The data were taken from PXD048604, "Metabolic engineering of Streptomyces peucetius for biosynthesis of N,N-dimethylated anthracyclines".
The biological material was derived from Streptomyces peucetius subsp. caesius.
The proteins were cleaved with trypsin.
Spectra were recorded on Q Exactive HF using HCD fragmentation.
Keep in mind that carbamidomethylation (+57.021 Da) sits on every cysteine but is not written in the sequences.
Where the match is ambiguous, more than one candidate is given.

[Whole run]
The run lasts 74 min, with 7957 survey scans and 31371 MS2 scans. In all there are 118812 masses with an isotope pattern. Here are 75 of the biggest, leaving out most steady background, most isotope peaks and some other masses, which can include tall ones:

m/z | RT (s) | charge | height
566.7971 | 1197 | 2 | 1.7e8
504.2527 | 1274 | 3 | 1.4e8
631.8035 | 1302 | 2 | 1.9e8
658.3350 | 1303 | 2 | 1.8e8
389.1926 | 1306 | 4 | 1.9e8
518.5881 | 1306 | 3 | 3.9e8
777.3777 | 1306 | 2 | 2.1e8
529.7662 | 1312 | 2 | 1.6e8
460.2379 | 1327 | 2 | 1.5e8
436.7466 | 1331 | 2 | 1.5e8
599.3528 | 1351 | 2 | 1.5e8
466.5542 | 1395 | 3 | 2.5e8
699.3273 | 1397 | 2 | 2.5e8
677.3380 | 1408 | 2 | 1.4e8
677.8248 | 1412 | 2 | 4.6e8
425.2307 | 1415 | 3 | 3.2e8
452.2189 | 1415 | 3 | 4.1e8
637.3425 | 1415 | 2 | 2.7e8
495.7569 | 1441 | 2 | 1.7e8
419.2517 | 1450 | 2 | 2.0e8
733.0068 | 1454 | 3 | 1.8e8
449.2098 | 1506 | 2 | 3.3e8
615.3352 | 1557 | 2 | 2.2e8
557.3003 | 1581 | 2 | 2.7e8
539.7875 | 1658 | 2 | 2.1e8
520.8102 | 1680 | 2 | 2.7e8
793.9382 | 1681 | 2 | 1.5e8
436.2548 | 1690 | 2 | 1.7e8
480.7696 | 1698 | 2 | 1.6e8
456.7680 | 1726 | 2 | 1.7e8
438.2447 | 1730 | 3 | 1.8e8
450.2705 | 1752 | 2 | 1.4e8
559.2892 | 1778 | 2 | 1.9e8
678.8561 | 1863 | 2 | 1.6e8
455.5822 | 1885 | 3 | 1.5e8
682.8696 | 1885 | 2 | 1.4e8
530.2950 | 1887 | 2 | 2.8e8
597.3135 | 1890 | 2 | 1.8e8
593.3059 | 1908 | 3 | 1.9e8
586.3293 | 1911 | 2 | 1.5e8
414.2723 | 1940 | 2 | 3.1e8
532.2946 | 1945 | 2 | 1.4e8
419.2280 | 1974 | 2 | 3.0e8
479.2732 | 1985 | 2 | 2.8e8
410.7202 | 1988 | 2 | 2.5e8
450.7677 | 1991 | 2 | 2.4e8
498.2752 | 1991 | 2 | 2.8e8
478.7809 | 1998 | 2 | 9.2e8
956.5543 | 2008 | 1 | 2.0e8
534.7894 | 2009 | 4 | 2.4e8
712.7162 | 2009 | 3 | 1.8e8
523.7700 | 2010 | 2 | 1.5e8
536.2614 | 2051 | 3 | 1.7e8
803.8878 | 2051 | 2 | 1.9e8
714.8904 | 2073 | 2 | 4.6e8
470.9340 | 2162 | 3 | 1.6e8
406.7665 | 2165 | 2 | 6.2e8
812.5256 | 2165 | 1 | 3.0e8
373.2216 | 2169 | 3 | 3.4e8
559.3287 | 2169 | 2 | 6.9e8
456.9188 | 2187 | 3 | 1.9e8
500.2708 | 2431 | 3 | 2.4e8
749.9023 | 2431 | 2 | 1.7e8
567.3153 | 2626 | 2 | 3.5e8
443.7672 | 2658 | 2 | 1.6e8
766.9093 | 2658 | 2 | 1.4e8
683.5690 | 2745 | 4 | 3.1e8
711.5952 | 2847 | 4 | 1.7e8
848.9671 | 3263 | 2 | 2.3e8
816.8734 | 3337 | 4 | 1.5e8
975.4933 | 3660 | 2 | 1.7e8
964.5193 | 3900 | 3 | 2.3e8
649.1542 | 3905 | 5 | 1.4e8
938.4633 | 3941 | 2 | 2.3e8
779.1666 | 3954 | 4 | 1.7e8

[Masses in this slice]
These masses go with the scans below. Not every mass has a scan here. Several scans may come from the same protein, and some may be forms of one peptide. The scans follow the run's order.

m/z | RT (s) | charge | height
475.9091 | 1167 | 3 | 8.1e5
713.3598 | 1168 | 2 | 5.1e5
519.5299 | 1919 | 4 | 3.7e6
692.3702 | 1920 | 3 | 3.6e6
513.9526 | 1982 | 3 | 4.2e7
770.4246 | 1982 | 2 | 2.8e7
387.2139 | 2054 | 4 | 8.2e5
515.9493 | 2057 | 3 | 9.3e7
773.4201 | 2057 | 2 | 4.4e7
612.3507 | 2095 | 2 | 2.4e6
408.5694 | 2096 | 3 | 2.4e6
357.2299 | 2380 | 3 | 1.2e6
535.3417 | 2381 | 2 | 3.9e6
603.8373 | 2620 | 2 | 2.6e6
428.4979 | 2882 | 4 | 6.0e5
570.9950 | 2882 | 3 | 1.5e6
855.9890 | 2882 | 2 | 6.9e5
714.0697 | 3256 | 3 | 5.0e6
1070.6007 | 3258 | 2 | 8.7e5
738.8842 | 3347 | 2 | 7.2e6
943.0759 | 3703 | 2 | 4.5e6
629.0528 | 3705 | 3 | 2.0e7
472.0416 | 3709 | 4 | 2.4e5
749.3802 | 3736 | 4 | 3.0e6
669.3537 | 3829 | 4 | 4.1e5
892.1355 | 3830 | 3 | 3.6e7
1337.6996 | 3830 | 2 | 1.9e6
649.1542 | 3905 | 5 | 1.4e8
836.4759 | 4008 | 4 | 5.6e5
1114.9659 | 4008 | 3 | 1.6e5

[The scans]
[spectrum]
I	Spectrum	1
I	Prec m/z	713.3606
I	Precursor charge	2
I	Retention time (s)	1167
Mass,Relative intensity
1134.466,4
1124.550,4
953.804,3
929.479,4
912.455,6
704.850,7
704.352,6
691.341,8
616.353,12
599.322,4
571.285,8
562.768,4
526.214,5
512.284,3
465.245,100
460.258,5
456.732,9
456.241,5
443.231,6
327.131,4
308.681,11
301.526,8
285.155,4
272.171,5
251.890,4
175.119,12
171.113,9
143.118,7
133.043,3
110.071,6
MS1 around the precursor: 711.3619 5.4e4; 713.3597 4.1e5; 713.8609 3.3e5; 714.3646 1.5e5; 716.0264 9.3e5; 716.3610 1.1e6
Peptide: AVNPDPTDRSTPR 99%
Fragment assignments:
- 175.119: y1
- 272.171: y2
- 460.258: y4
- 616.353: y5
- 929.479: y8
- 465.245: y8^2+
- 571.285: y10^2+
- 171.113: b2
- 285.155: b3
- 443.231: y4-17
- 599.322: y5-17
- 912.455: y8-17
- 456.241: y8-18^2+
- 456.732: y8-17^2+
- 562.768: y10-17^2+
- 143.118: a2
- 704.352: prec-18^2+
- 704.850: prec-17^2+
- 327.131: int NPD
- 526.214: int PDPTD

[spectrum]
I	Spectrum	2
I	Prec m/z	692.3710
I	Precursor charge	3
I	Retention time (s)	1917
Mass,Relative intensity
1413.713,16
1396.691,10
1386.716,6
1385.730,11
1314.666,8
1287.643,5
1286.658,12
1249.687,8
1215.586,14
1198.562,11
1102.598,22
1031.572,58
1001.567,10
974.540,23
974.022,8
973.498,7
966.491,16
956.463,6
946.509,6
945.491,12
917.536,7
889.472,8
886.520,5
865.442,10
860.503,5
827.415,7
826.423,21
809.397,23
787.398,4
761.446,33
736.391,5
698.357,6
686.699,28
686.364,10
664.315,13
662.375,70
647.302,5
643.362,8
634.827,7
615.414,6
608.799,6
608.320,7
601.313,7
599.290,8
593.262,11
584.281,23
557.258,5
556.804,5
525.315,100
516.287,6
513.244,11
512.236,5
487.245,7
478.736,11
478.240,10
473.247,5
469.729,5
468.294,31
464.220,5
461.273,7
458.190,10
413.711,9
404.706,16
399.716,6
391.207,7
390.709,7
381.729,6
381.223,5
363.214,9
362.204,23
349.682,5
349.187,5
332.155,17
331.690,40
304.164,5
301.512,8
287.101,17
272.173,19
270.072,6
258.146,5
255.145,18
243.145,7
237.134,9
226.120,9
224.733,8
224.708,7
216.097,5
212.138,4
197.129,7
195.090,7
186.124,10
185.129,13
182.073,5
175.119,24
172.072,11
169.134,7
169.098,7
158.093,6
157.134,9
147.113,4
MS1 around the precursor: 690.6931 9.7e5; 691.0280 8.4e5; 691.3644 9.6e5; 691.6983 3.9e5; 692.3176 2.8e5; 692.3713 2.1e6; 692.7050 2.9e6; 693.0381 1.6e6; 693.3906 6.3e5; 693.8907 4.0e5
Peptide: QGSTRAPQFAGGGVVHGPVPR 99%
Fragment assignments:
- 175.119: y1
- 272.173: y2
- 186.124: y3^2+
- 468.294: y4
- 525.315: y5
- 662.375: y6
- 331.690: y6^2+
- 761.446: y7
- 381.223: y7^2+
- 860.503: y8
- 917.536: y9
- 974.540: y10
- 1031.572: y11
- 516.287: y11^2+
- 1102.598: y12
- 1249.687: y13
- 945.491: y19^2+
- 974.022: y20^2+
- 601.313: b6
- 698.357: b7
- 349.682: b7^2+
- 826.423: b8
- 413.711: b8^2+
- 973.498: b9
- 487.245: b9^2+
- 1215.586: b13
- 1314.666: b14
- 1413.713: b15
- 255.145: y2-17
- 513.244: b5-17
- 584.281: b6-17
- 809.397: b8-17
- 404.706: b8-18^2+
- 956.463: b9-17
- 478.240: b9-18^2+
- 478.736: b9-17^2+
- 1198.562: b13-17
- 599.290: b13-18^2+
- 1396.691: b15-17
- 158.093: a2
- 1286.658: a14
- 1385.730: a15
- 686.364: prec-18^3+
- 686.699: prec-17^3+
- 169.098: int AP
- 169.134: int PV-28
- 172.072: int GGG
- 195.090: int HG
- 197.129: int PV
- 226.120: int PQ
- 237.134: int VH
- 391.207: int VHGP

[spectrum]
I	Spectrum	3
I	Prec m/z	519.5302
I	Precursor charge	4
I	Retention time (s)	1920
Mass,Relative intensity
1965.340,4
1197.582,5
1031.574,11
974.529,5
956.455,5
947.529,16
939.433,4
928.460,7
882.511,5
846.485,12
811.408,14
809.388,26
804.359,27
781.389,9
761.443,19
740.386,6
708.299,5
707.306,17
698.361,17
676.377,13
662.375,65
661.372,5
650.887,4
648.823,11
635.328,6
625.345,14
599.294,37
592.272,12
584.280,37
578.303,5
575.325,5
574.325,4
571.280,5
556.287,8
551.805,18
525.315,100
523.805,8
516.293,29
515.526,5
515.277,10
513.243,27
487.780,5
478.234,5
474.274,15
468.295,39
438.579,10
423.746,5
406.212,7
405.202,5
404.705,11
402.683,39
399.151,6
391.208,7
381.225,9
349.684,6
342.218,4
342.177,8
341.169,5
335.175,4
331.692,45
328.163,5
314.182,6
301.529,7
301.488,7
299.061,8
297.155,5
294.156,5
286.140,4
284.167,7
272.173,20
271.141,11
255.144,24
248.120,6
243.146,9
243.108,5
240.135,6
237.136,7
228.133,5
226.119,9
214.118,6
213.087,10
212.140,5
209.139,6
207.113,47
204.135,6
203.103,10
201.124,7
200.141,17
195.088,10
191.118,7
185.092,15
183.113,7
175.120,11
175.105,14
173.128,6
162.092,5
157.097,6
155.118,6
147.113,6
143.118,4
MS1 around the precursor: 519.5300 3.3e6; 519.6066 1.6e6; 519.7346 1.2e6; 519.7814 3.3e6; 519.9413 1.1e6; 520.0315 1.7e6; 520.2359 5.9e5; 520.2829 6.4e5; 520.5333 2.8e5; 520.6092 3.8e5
The same neutral mass as scan 2, at another charge and at about the same time. The peaks in common include that scan's y4, y5, y6, y6^2+, y7, y7^2+, y11 and y11^2+.
Peptide: QGSTRAPQFAGGGVVHGPVPR 99%
Fragment assignments:
- 175.120: y1
- 272.173: y2
- 468.295: y4
- 525.315: y5
- 662.375: y6
- 331.692: y6^2+
- 761.443: y7
- 381.225: y7^2+
- 487.780: y10^2+
- 1031.574: y11
- 516.293: y11^2+
- 625.345: y13^2+
- 698.361: b7
- 349.684: b7^2+
- 255.144: y2-17
- 513.243: b5-17
- 584.280: b6-17
- 341.169: b7-17^2+
- 809.388: b8-17
- 404.705: b8-18^2+
- 405.202: b8-17^2+
- 956.455: b9-17
- 571.280: b12-17^2+
- 1197.582: b13-18
- 599.294: b13-18^2+
- 648.823: b14-18^2+
- 515.277: prec-17^4+
- 157.097: int GV
- 195.088: int HG
- 209.139: int VH-28
- 214.118: int GGV
- 226.119: int PQ
- 237.136: int VH
- 243.108: int AGGG
- 271.141: int GGGV
- 294.156: int VHG
- 297.155: int APQ
- 391.208: int VHGP
- 515.526: prec-17^4+ 13C

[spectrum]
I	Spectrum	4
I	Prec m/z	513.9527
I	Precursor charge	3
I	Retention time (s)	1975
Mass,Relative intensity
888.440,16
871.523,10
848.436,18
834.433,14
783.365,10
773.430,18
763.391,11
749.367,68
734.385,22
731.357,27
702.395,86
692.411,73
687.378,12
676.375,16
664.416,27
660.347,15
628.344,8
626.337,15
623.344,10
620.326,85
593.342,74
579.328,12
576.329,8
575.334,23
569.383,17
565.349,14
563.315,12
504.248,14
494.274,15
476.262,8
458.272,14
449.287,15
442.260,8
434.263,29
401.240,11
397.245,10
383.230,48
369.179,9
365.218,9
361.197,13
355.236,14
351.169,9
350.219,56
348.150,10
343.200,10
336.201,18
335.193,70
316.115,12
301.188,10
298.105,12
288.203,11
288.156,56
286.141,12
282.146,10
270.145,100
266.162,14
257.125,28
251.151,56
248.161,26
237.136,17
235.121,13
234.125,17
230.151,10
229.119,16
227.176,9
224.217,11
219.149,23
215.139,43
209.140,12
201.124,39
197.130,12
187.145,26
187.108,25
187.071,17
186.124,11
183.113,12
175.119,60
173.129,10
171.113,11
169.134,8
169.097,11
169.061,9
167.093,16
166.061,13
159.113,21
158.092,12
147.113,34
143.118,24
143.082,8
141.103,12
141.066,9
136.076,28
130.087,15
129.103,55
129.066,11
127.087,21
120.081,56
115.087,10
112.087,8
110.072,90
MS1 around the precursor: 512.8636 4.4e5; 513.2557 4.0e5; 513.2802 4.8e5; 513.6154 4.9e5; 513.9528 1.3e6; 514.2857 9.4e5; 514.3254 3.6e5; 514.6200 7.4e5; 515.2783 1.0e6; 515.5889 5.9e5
Peptide: IHVVSGVVEGEVSTK 99%
Fragment assignments:
- 147.113: y1
- 248.161: y2
- 335.193: y3
- 434.263: y4
- 620.326: y6
- 749.367: y7
- 848.436: y8
- 251.151: b2
- 350.219: b3
- 449.287: b4
- 593.342: b6
- 692.411: b7
- 129.103: y1-18
- 130.087: y1-17
- 230.151: y2-18
- 731.357: y7-18
- 575.334: b6-18
- 565.349: a6
- 664.416: a7
- 270.145: int VST-18
- 286.141: int VEG
- 288.156: int VST
- 298.105: int EGE-18
- 316.115: int EGE
- 336.201: int HVV
- 343.200: int VVSG
- 110.072: imm H

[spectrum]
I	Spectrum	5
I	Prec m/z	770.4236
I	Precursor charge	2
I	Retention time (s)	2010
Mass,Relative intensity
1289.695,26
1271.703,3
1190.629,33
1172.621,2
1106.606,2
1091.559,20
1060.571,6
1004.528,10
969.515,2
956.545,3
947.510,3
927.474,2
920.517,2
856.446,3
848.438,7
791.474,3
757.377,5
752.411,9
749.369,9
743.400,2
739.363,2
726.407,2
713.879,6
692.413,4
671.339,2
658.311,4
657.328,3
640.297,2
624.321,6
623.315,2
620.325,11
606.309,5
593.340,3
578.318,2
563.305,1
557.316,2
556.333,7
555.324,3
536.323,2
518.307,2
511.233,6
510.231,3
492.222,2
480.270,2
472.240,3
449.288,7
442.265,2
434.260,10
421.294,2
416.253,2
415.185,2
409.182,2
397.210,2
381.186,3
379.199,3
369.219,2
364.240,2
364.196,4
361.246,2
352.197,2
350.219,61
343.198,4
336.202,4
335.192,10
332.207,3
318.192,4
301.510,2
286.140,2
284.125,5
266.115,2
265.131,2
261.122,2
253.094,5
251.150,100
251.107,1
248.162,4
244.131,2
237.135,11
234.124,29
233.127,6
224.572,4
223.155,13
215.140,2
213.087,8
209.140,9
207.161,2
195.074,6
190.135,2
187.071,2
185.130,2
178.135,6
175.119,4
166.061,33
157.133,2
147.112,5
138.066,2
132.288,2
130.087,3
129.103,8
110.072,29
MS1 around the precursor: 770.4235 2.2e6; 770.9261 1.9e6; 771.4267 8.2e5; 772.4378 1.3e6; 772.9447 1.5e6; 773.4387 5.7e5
Same neutral mass as scan 4, at another charge. Shared peaks include scan 4's b7, y1, y2, y3, y4, y6, y7 and y8.
Peptide: IHVVSGVVEGEVSTK 99%
Fragment assignments:
- 147.112: y1
- 248.162: y2
- 335.192: y3
- 434.260: y4
- 563.305: y5
- 620.325: y6
- 749.369: y7
- 848.438: y8
- 947.510: y9
- 1004.528: y10
- 1091.559: y11
- 1190.629: y12
- 1289.695: y13
- 713.879: y14^2+
- 251.150: b2
- 350.219: b3
- 449.288: b4
- 536.323: b5
- 593.340: b6
- 692.413: b7
- 791.474: b8
- 920.517: b9
- 129.103: y1-18
- 130.087: y1-17
- 416.253: y4-18
- 1172.621: y12-18
- 332.207: b3-18
- 518.307: b5-18
- 480.270: b10-18^2+
- 223.155: a2
- 421.294: a4
- 187.071: int EG
- 209.140: int HV-28
- 237.135: int HV
- 244.131: int VSG
- 286.140: int VEG
- 336.202: int HVV
- 343.198: int VVSG
- 415.185: int VEGE
- 110.072: imm H

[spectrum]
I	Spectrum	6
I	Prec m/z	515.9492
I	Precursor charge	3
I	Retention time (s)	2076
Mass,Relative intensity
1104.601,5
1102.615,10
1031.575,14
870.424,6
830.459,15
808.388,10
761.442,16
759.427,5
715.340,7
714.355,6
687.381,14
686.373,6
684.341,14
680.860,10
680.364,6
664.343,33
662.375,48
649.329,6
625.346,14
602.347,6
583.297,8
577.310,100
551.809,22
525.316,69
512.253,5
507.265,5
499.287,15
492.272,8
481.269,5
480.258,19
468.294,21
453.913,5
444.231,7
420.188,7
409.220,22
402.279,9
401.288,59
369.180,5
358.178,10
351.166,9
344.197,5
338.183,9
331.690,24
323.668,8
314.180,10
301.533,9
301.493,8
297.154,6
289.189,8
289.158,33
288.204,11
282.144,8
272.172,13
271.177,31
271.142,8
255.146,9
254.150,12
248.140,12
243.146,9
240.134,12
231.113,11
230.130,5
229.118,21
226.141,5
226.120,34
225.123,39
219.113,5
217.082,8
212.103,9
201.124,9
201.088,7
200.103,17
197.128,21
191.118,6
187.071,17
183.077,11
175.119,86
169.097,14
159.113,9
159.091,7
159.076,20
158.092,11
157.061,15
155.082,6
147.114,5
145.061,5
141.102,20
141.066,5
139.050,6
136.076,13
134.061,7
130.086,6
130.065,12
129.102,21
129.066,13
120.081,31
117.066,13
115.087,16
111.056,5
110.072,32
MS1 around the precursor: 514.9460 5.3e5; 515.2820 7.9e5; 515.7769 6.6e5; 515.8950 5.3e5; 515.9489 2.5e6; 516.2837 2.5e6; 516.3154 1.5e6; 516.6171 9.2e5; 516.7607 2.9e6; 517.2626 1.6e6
Relative to scan 2, this peptide measures about 529.27 Da lighter. Shared peaks include that scan's y2, y4, y5, y6, y6^2+, y7, y11 and y12. Shifted by that mass: that scan's b7 to 169.097 (b2 here), b8 to 297.154 (b3 here).
Peptide: APQFAGGGVVHGPVPR 99%
Fragment assignments:
- 175.119: y1
- 272.172: y2
- 468.294: y4
- 525.316: y5
- 662.375: y6
- 331.690: y6^2+
- 761.442: y7
- 1031.575: y11
- 1102.615: y12
- 551.809: y12^2+
- 625.346: y13^2+
- 492.272: y15^3+
- 169.097: b2
- 297.154: b3
- 158.092: y1-17
- 255.146: y2-17
- 680.860: y14-17^2+
- 141.102: a2
- 254.150: int GPV
- 271.142: int GGGV
- 110.072: imm H
- 120.081: imm F

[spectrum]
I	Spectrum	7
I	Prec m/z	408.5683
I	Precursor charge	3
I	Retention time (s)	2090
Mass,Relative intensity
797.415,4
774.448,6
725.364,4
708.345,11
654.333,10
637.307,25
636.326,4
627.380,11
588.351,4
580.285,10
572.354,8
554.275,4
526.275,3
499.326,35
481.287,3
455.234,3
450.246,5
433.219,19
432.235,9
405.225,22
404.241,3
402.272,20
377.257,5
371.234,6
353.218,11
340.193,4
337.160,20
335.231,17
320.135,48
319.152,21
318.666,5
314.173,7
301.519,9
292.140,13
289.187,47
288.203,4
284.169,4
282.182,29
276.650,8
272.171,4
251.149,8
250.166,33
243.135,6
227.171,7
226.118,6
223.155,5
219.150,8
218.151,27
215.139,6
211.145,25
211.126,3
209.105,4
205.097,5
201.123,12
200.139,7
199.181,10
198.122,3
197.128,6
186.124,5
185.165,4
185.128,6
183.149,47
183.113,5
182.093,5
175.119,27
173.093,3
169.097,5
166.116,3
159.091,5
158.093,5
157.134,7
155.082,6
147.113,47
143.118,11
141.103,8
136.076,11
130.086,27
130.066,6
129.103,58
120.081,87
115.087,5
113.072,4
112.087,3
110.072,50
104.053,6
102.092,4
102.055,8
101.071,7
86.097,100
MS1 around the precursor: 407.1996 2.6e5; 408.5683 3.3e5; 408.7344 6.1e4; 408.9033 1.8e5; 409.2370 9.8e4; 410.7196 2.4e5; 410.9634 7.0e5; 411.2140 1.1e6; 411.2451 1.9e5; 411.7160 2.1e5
Peptide: QAHIFGAPIAAK 99%
Fragment assignments:
- 147.113: y1
- 218.151: y2
- 289.187: y3
- 402.272: y4
- 499.326: y5
- 250.166: y5^2+
- 627.380: y7
- 774.448: y8
- 337.160: b3
- 450.246: b4
- 654.333: b6
- 725.364: b7
- 129.103: y1-18
- 130.086: y1-17
- 200.139: y2-18
- 201.123: y2-17
- 182.093: b2-18
- 319.152: b3-18
- 320.135: b3-17
- 432.235: b4-18
- 433.219: b4-17
- 580.285: b5-17
- 636.326: b6-18
- 637.307: b6-17
- 318.666: b6-18^2+
- 708.345: b7-17
- 101.071: a1
- 141.103: int AP-28
- 157.134: int IA-28
- 169.097: int AP
- 183.149: int PI-28
- 185.128: int IA
- 205.097: int FG
- 209.105: int AH
- 211.145: int PI
- 223.155: int HI-28
- 226.118: int GAP
- 251.149: int HI
- 282.182: int API
- 353.218: int APIA
- 86.097: imm L/I
- 110.072: imm H
- 120.081: imm F

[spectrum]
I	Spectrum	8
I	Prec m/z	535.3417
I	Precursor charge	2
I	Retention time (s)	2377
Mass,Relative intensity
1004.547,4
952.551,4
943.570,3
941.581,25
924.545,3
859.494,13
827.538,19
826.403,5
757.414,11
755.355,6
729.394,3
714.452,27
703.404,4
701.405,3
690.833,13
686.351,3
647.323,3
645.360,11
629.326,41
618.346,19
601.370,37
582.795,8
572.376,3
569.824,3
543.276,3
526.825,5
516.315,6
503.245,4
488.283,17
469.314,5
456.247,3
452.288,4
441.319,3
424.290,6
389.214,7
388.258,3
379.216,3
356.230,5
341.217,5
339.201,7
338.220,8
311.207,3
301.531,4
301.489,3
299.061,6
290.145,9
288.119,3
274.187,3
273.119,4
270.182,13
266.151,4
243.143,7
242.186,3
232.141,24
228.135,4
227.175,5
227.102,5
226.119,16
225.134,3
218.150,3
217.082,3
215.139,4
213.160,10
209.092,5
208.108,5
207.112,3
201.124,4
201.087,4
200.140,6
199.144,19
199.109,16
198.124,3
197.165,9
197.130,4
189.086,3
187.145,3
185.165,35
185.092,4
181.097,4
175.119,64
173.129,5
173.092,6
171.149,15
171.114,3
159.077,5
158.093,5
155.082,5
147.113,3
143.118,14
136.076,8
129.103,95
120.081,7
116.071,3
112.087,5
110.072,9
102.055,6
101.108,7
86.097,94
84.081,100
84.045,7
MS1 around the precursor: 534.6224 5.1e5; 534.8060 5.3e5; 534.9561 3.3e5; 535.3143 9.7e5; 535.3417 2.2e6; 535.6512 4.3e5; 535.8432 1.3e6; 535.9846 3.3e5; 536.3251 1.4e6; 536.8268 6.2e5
Peptide: KNLLLVVDR 99%
Fragment assignments:
- 175.119: y1
- 290.145: y2
- 389.214: y3
- 488.283: y4
- 601.370: y5
- 714.452: y6
- 827.538: y7
- 941.581: y8
- 243.143: b2
- 356.230: b3
- 469.314: b4
- 158.093: y1-17
- 273.119: y2-17
- 924.545: y8-17
- 225.134: b2-18
- 226.119: b2-17
- 338.220: b3-18
- 339.201: b3-17
- 452.288: b4-17
- 101.108: a1
- 441.319: a4
- 526.825: prec-17^2+
- 341.217: int NLL
- 84.081: imm K-17
- 86.097: imm L/I
- 112.087: imm R-17

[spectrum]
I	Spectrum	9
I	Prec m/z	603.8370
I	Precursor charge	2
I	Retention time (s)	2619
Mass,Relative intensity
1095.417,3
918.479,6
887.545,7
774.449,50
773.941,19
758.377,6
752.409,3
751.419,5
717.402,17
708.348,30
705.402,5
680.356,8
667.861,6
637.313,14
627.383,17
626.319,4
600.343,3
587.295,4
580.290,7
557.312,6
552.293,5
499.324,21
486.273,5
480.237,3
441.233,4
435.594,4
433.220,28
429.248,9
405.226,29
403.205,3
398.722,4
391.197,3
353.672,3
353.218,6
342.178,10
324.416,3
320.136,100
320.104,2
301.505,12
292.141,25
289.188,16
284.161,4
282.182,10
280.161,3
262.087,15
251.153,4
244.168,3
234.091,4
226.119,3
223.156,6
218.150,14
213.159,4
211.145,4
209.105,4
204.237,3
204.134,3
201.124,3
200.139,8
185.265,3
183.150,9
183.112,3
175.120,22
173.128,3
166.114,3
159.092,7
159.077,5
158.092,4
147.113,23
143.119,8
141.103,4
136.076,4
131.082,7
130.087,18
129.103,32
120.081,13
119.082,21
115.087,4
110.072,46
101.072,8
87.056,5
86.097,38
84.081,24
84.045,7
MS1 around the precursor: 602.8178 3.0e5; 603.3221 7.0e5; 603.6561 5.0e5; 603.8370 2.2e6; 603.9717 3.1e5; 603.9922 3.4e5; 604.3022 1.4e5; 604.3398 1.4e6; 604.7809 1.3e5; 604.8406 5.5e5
Against scan 7, the neutral mass is about 17.02 Da lighter. Shared peaks include scan 7's y1, y2, y3, y5, y7 and y8. Moved by the same mass: that scan's b3 to 320.136, b4 to 433.220, b6 to 637.313, b7 to 708.348.
Peptide: [Gln->pyro-Glu]-QAHIFGAPIAAK 99%
Fragment assignments:
- 147.113: y1
- 218.150: y2
- 289.188: y3
- 499.324: y5
- 627.383: y7
- 774.449: y8
- 887.545: y9
- 320.136: b3
- 433.220: b4
- 580.290: b5
- 637.313: b6
- 708.348: b7
- 403.205: b8^2+
- 918.479: b9
- 129.103: y1-18
- 130.087: y1-17
- 200.139: y2-18
- 201.124: y2-17
- 84.045: a1
- 292.141: a3
- 405.226: a4
- 552.293: a5
- 680.356: a7
- 183.150: int PI-28
- 209.105: int AH
- 211.145: int PI
- 223.156: int HI-28
- 226.119: int GAP
- 251.153: int HI
- 282.182: int API
- 353.218: int APIA
- 84.081: imm K-17
- 86.097: imm L/I
- 101.072: imm Q
- 110.072: imm H
- 120.081: imm F

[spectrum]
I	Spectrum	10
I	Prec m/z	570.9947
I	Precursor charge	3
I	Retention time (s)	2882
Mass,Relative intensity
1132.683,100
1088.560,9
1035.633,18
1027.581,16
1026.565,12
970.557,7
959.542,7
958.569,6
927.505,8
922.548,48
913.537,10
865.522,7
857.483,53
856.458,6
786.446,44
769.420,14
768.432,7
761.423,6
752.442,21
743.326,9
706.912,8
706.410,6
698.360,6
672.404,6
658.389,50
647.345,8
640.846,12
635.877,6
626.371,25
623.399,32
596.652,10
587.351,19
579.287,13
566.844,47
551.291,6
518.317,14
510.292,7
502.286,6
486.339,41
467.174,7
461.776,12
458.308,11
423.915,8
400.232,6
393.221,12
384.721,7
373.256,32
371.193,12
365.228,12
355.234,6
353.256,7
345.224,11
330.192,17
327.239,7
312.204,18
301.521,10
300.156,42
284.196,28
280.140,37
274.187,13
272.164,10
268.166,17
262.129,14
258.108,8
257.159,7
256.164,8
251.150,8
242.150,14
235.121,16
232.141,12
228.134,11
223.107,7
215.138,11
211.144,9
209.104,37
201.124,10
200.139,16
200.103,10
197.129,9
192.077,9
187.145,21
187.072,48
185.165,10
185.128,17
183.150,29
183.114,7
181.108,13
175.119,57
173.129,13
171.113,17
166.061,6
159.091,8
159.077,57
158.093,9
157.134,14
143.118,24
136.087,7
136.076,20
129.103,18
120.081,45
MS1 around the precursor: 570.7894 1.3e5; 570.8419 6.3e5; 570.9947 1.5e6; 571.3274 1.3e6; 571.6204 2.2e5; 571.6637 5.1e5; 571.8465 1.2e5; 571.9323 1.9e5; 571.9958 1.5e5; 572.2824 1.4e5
Peptide: DALAAHPLGLEHLVVR 99%
Fragment assignments:
- 175.119: y1
- 274.187: y2
- 373.256: y3
- 486.339: y4
- 623.399: y5
- 312.204: y5^2+
- 752.442: y6
- 865.522: y7
- 922.548: y8
- 461.776: y8^2+
- 1035.633: y9
- 518.317: y9^2+
- 1132.683: y10
- 566.844: y10^2+
- 706.410: y13^2+
- 187.072: b2
- 300.156: b3
- 371.193: b4
- 579.287: b6
- 959.542: b10
- 158.093: y1-17
- 257.159: y2-17
- 626.371: y11-18^2+
- 159.077: a2
- 272.164: a3
- 551.291: a6
- 157.134: int AL-28
- 181.108: int AH-28
- 183.150: int PL-28
- 185.128: int AL
- 209.104: int AH
- 211.144: int PL
- 235.121: int HP
- 251.150: int HL
- 256.164: int ALA
- 268.166: int PLG
- 280.140: int AAH
- 393.221: int LAAH
- 510.292: int PLGLE
- 706.912: y13^2+ 13C
Probably co-isolated: LGLAQAELLGR, 2+, precursor 570.84. Ions: b2 171.113, y2 232.141, b3 284.196, y3 345.224, b4 355.234, y4 458.308, y5 587.351, y6 658.389, y7 786.446, y8 857.483

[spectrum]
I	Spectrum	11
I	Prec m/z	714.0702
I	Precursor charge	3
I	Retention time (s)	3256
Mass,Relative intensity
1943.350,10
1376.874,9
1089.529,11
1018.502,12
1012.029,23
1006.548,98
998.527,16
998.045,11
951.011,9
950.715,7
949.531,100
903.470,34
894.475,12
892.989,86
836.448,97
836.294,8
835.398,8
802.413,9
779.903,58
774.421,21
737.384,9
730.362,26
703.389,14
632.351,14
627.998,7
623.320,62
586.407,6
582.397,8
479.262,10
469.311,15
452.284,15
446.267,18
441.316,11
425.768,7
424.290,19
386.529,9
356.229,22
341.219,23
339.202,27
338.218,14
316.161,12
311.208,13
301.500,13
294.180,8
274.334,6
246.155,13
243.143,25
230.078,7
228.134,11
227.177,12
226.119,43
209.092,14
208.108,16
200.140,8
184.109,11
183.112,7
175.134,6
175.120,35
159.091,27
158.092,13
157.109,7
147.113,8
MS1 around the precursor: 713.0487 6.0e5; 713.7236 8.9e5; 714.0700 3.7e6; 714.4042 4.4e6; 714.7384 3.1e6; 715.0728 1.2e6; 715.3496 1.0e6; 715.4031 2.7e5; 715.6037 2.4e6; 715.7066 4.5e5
Relative to scan 8, this peptide measures about 1070.52 Da heavier. Shared peaks include that scan's b2, b3, b4 and y1.
Peptide: KNLLLVVDRADEAAWLSAR 99%
Fragment assignments:
- 175.120: y1
- 246.155: y2
- 446.267: y4
- 632.351: y5
- 703.389: y6
- 774.421: y7
- 903.470: y8
- 1018.502: y9
- 1089.529: y10
- 623.320: y11^2+
- 730.362: y13^2+
- 779.903: y14^2+
- 836.448: y15^2+
- 892.989: y16^2+
- 949.531: y17^2+
- 1006.548: y18^2+
- 243.143: b2
- 356.229: b3
- 469.311: b4
- 582.397: b5
- 157.109: y1-18
- 158.092: y1-17
- 316.161: y3-17
- 998.045: y18-17^2+
- 226.119: b2-17
- 338.218: b3-18
- 339.202: b3-17
- 452.284: b4-17
- 441.316: a4
- 200.140: int NL-28
- 227.177: int LL
- 228.134: int NL
- 341.219: int NLL
- 159.091: imm W

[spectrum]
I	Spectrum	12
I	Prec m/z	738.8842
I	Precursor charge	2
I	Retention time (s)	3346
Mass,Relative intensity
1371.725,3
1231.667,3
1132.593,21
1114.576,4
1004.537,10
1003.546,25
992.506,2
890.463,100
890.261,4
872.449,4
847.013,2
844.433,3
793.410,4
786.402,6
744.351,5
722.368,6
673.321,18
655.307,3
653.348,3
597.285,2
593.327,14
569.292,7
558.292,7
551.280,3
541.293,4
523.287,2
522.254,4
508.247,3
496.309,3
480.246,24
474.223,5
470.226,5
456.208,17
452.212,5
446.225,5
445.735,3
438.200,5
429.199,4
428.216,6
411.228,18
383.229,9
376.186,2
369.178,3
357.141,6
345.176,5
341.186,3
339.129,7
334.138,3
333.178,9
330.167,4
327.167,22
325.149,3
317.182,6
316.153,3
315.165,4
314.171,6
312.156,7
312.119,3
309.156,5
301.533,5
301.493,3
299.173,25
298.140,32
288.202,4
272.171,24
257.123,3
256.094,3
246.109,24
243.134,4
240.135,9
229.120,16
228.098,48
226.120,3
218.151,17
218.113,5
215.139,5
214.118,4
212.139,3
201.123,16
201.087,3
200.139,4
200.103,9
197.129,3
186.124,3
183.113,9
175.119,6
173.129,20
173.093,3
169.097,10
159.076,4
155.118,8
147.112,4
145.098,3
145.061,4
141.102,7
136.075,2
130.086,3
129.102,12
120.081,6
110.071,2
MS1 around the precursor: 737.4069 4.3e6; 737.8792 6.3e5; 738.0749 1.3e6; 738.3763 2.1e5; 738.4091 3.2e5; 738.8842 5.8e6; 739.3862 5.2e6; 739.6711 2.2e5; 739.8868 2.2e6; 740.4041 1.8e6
Peptide: SGTVELPAEIFDAK 99%
Fragment assignments:
- 147.112: y1
- 218.151: y2
- 333.178: y3
- 480.246: y4
- 593.327: y5
- 722.368: y6
- 793.410: y7
- 890.463: y8
- 445.735: y8^2+
- 1003.546: y9
- 1132.593: y10
- 1231.667: y11
- 145.061: b2
- 246.109: b3
- 345.176: b4
- 474.223: b5
- 129.102: y1-18
- 130.086: y1-17
- 200.139: y2-18
- 201.123: y2-17
- 315.165: y3-18
- 316.153: y3-17
- 872.449: y8-18
- 1114.576: y10-18
- 558.292: y10-17^2+
- 1371.725: y13-18
- 228.098: b3-18
- 327.167: b4-18
- 456.208: b5-18
- 569.292: b6-18
- 218.113: a3
- 317.182: a4
- 446.225: a5
- 141.102: int PA-28
- 159.076: int GT
- 169.097: int PA
- 173.093: int AE-28
- 201.087: int AE
- 215.139: int EL-28
- 229.120: int VE
- 243.134: int EL
- 298.140: int PAE
- 312.156: int TVE-18
- 314.171: int AEI
- 330.167: int TVE
- 334.138: int FDA
- 376.186: int IFD
- 411.228: int ELPA
- 673.321: int PAEIFD
- 120.081: imm F

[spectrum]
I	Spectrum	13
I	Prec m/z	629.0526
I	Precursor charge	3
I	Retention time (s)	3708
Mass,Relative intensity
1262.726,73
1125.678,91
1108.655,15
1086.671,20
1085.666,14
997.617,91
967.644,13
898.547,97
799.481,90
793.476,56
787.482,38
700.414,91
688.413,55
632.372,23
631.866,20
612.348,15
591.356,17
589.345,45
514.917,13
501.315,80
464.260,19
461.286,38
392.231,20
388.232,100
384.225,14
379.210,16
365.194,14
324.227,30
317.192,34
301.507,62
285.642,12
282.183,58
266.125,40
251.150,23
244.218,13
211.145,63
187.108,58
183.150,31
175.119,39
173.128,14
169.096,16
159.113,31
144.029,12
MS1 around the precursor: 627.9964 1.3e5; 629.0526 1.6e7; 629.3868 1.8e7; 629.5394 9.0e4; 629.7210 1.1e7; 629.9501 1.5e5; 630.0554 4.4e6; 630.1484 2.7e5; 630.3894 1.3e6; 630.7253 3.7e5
Peptide: VSIPLIHQVVVAQLAAAR 99%
Fragment assignments:
- 175.119: y1
- 317.192: y3
- 388.232: y4
- 501.315: y5
- 700.414: y7
- 799.481: y8
- 898.547: y9
- 997.617: y10
- 1125.678: y11
- 1262.726: y12
- 631.866: y12^2+
- 688.413: y13^2+
- 793.476: y15^2+
- 187.108: b2
- 1086.671: b10
- 612.348: y6-17
- 1108.655: y11-17
- 169.096: b2-18
- 282.183: b3-18
- 159.113: a2
- 183.150: int IP-28
- 211.145: int IP
- 251.150: int IH
- 266.125: int HQ
- 324.227: int IPL
- 365.194: int HQV
- 379.210: int IHQ
- 384.225: int AQLA
- 461.286: int PLIH
- 464.260: int HQVV
- 589.345: int PLIHQ
- 632.372: y12^2+ 13C

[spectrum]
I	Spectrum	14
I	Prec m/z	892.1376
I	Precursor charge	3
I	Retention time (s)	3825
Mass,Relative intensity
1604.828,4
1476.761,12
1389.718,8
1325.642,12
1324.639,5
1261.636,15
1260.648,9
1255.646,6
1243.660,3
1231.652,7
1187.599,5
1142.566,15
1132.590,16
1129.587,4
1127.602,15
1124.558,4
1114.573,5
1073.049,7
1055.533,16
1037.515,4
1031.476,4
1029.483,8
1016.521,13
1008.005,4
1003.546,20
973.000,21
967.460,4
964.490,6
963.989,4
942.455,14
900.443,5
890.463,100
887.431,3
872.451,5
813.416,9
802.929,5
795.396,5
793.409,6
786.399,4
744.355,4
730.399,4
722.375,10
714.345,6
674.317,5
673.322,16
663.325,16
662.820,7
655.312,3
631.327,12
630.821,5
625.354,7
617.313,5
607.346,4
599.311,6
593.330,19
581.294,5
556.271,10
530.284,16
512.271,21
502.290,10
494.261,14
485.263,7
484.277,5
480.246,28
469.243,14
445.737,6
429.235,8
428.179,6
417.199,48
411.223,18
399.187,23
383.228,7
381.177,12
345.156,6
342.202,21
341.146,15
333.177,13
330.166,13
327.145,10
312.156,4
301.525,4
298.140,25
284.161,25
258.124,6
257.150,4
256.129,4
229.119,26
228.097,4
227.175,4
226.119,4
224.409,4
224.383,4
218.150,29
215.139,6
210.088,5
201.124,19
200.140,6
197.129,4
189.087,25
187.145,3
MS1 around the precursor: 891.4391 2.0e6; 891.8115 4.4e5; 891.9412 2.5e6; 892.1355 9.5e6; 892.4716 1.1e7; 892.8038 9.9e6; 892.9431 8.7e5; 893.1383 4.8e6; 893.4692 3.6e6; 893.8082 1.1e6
Against scan 12, this peptide measures about 1197.64 Da heavier. Shared peaks include that scan's y5, y6, y7, y8, y8^2+, y9, y10 and y11.
Peptide: STIDILSPAGDKSGTVELPAEIFDAK 99%
Fragment assignments:
- 218.150: y2
- 333.177: y3
- 480.246: y4
- 593.330: y5
- 722.375: y6
- 793.409: y7
- 890.463: y8
- 445.737: y8^2+
- 1003.546: y9
- 1132.590: y10
- 1231.652: y11
- 1389.718: y13
- 1476.761: y14
- 802.929: y15^2+
- 973.000: y19^2+
- 1016.521: y20^2+
- 1073.049: y21^2+
- 1243.660: y24^2+
- 189.087: b2
- 417.199: b4
- 530.284: b5
- 730.399: b7
- 200.140: y2-18
- 201.124: y2-17
- 872.451: y8-18
- 1114.573: y10-18
- 963.989: y19-18^2+
- 964.490: y19-17^2+
- 1008.005: y20-17^2+
- 284.161: b3-18
- 399.187: b4-18
- 512.271: b5-18
- 625.354: b6-18
- 1255.646: b25-18^2+
- 502.290: a5
- 187.145: int TI-28
- 197.129: int TI-18
- 215.139: int TI
- 226.119: int PAG
- 227.175: int IL
- 229.119: int ID
- 256.129: int SPA
- 298.140: int PAE
- 312.156: int TID-18
- 330.166: int TID
- 341.146: int PAGD
- 342.202: int IDI
- 411.223: int ELPA
- 429.235: int DILS
- 469.243: int PAGDK
- 556.271: int PAGDKS
- 673.322: int PAEIFD

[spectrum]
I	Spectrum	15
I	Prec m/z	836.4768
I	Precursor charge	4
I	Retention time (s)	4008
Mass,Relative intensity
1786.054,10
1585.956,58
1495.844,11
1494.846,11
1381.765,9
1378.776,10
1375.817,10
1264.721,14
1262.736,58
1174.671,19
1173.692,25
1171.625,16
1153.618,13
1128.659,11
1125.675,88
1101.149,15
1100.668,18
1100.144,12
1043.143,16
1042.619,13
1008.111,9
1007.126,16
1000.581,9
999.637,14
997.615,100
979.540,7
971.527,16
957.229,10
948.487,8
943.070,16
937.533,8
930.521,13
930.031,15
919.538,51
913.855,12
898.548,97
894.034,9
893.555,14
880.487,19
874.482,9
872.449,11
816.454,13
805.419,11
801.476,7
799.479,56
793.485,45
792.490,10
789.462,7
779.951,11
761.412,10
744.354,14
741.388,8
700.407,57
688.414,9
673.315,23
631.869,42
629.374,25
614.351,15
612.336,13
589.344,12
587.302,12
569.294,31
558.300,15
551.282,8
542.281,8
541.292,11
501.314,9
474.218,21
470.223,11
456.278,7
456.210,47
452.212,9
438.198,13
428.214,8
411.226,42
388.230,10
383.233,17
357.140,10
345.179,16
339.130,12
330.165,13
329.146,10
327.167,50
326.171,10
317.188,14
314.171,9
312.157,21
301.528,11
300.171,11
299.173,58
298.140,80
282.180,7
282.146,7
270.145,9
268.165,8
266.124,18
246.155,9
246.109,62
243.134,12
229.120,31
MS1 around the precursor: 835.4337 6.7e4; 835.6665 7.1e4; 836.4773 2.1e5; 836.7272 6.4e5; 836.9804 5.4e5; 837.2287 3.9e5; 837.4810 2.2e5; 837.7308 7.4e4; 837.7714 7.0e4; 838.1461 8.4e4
Relative to scan 13, this peptide measures about 1457.74 Da heavier. Recurring here: that scan's y8, y9, y10, y11, y12, y12^2+, y13^2+ and y15^2+.
Peptide: SGTVELPAEIFDAKVSIPLIHQVVVAQLAAAR 99%
Fragment assignments:
- 246.155: y2
- 317.188: y3
- 388.230: y4
- 501.314: y5
- 629.374: y6
- 700.407: y7
- 799.479: y8
- 898.548: y9
- 997.615: y10
- 1125.675: y11
- 1262.736: y12
- 631.869: y12^2+
- 1375.817: y13
- 688.414: y13^2+
- 1585.956: y15
- 793.485: y15^2+
- 1786.054: y17
- 893.555: y17^2+
- 943.070: y18^2+
- 1007.126: y19^2+
- 1042.619: y20^2+
- 1100.144: y21^2+
- 1173.692: y22^2+
- 1378.776: y26^2+
- 919.538: y26^3+
- 957.229: y27^3+
- 246.109: b3
- 345.179: b4
- 474.218: b5
- 587.302: b6
- 300.171: y3-17
- 612.336: y6-17
- 327.167: b4-18
- 456.210: b5-18
- 569.294: b6-18
- 229.120: int VE
- 243.134: int EL
- 266.124: int HQ
- 282.180: int LPA
- 298.140: int PAE
- 299.173: int VAQ
- 312.157: int TVE-18
- 314.171: int AEI
- 330.165: int TVE
- 411.226: int ELPA
- 589.344: int PLIHQ
- 673.315: int PAEIFD

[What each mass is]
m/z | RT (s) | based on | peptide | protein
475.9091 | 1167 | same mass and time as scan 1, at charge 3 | AVNPDPTDRSTPR | -
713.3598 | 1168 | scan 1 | AVNPDPTDRSTPR | -
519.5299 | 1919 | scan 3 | QGSTRAPQFAGGGVVHGPVPR | rplD
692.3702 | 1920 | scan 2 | QGSTRAPQFAGGGVVHGPVPR | rplD
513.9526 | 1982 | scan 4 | IHVVSGVVEGEVSTK | rplD
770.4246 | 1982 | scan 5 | IHVVSGVVEGEVSTK | rplD
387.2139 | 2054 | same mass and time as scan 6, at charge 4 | APQFAGGGVVHGPVPR | rplD
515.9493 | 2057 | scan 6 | APQFAGGGVVHGPVPR | rplD
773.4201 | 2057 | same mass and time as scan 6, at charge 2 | APQFAGGGVVHGPVPR | rplD
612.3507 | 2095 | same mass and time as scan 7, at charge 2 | QAHIFGAPIAAK | -
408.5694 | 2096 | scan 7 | QAHIFGAPIAAK | -
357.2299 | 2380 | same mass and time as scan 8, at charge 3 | KNLLLVVDR | rplD
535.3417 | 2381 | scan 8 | KNLLLVVDR | rplD
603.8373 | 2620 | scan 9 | [Gln->pyro-Glu]-QAHIFGAPIAAK | -
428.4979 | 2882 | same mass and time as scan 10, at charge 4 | DALAAHPLGLEHLVVR | -
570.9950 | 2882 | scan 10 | DALAAHPLGLEHLVVR | -
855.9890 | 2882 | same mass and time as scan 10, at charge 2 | DALAAHPLGLEHLVVR | -
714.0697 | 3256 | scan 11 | KNLLLVVDRADEAAWLSAR | rplD
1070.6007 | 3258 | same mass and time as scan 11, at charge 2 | KNLLLVVDRADEAAWLSAR | rplD
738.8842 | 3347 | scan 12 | SGTVELPAEIFDAK | rplD
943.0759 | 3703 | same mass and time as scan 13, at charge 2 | VSIPLIHQVVVAQLAAAR | rplD
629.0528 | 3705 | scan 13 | VSIPLIHQVVVAQLAAAR | rplD
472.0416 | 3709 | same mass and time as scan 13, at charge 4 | VSIPLIHQVVVAQLAAAR | rplD
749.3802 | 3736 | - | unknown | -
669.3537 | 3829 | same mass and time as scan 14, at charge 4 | STIDILSPAGDKSGTVELPAEIFDAK | rplD
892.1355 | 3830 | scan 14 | STIDILSPAGDKSGTVELPAEIFDAK | rplD
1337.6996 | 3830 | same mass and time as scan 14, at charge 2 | STIDILSPAGDKSGTVELPAEIFDAK | rplD
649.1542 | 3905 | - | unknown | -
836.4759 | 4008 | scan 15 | SGTVELPAEIFDAKVSIPLIHQVVVAQLAAAR | rplD
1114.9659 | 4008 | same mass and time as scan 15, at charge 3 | SGTVELPAEIFDAKVSIPLIHQVVVAQLAAAR | rplD

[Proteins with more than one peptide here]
- Scans 2, 3, 4, 5, 6, 8, 11, 12, 13, 14 and 15: 9 peptides of Large ribosomal subunit protein uL4 (rplD, A0ABY6IA68). These scans cover residues 2-45, 75-95, 123-137 and 150-168 of its 216 residues.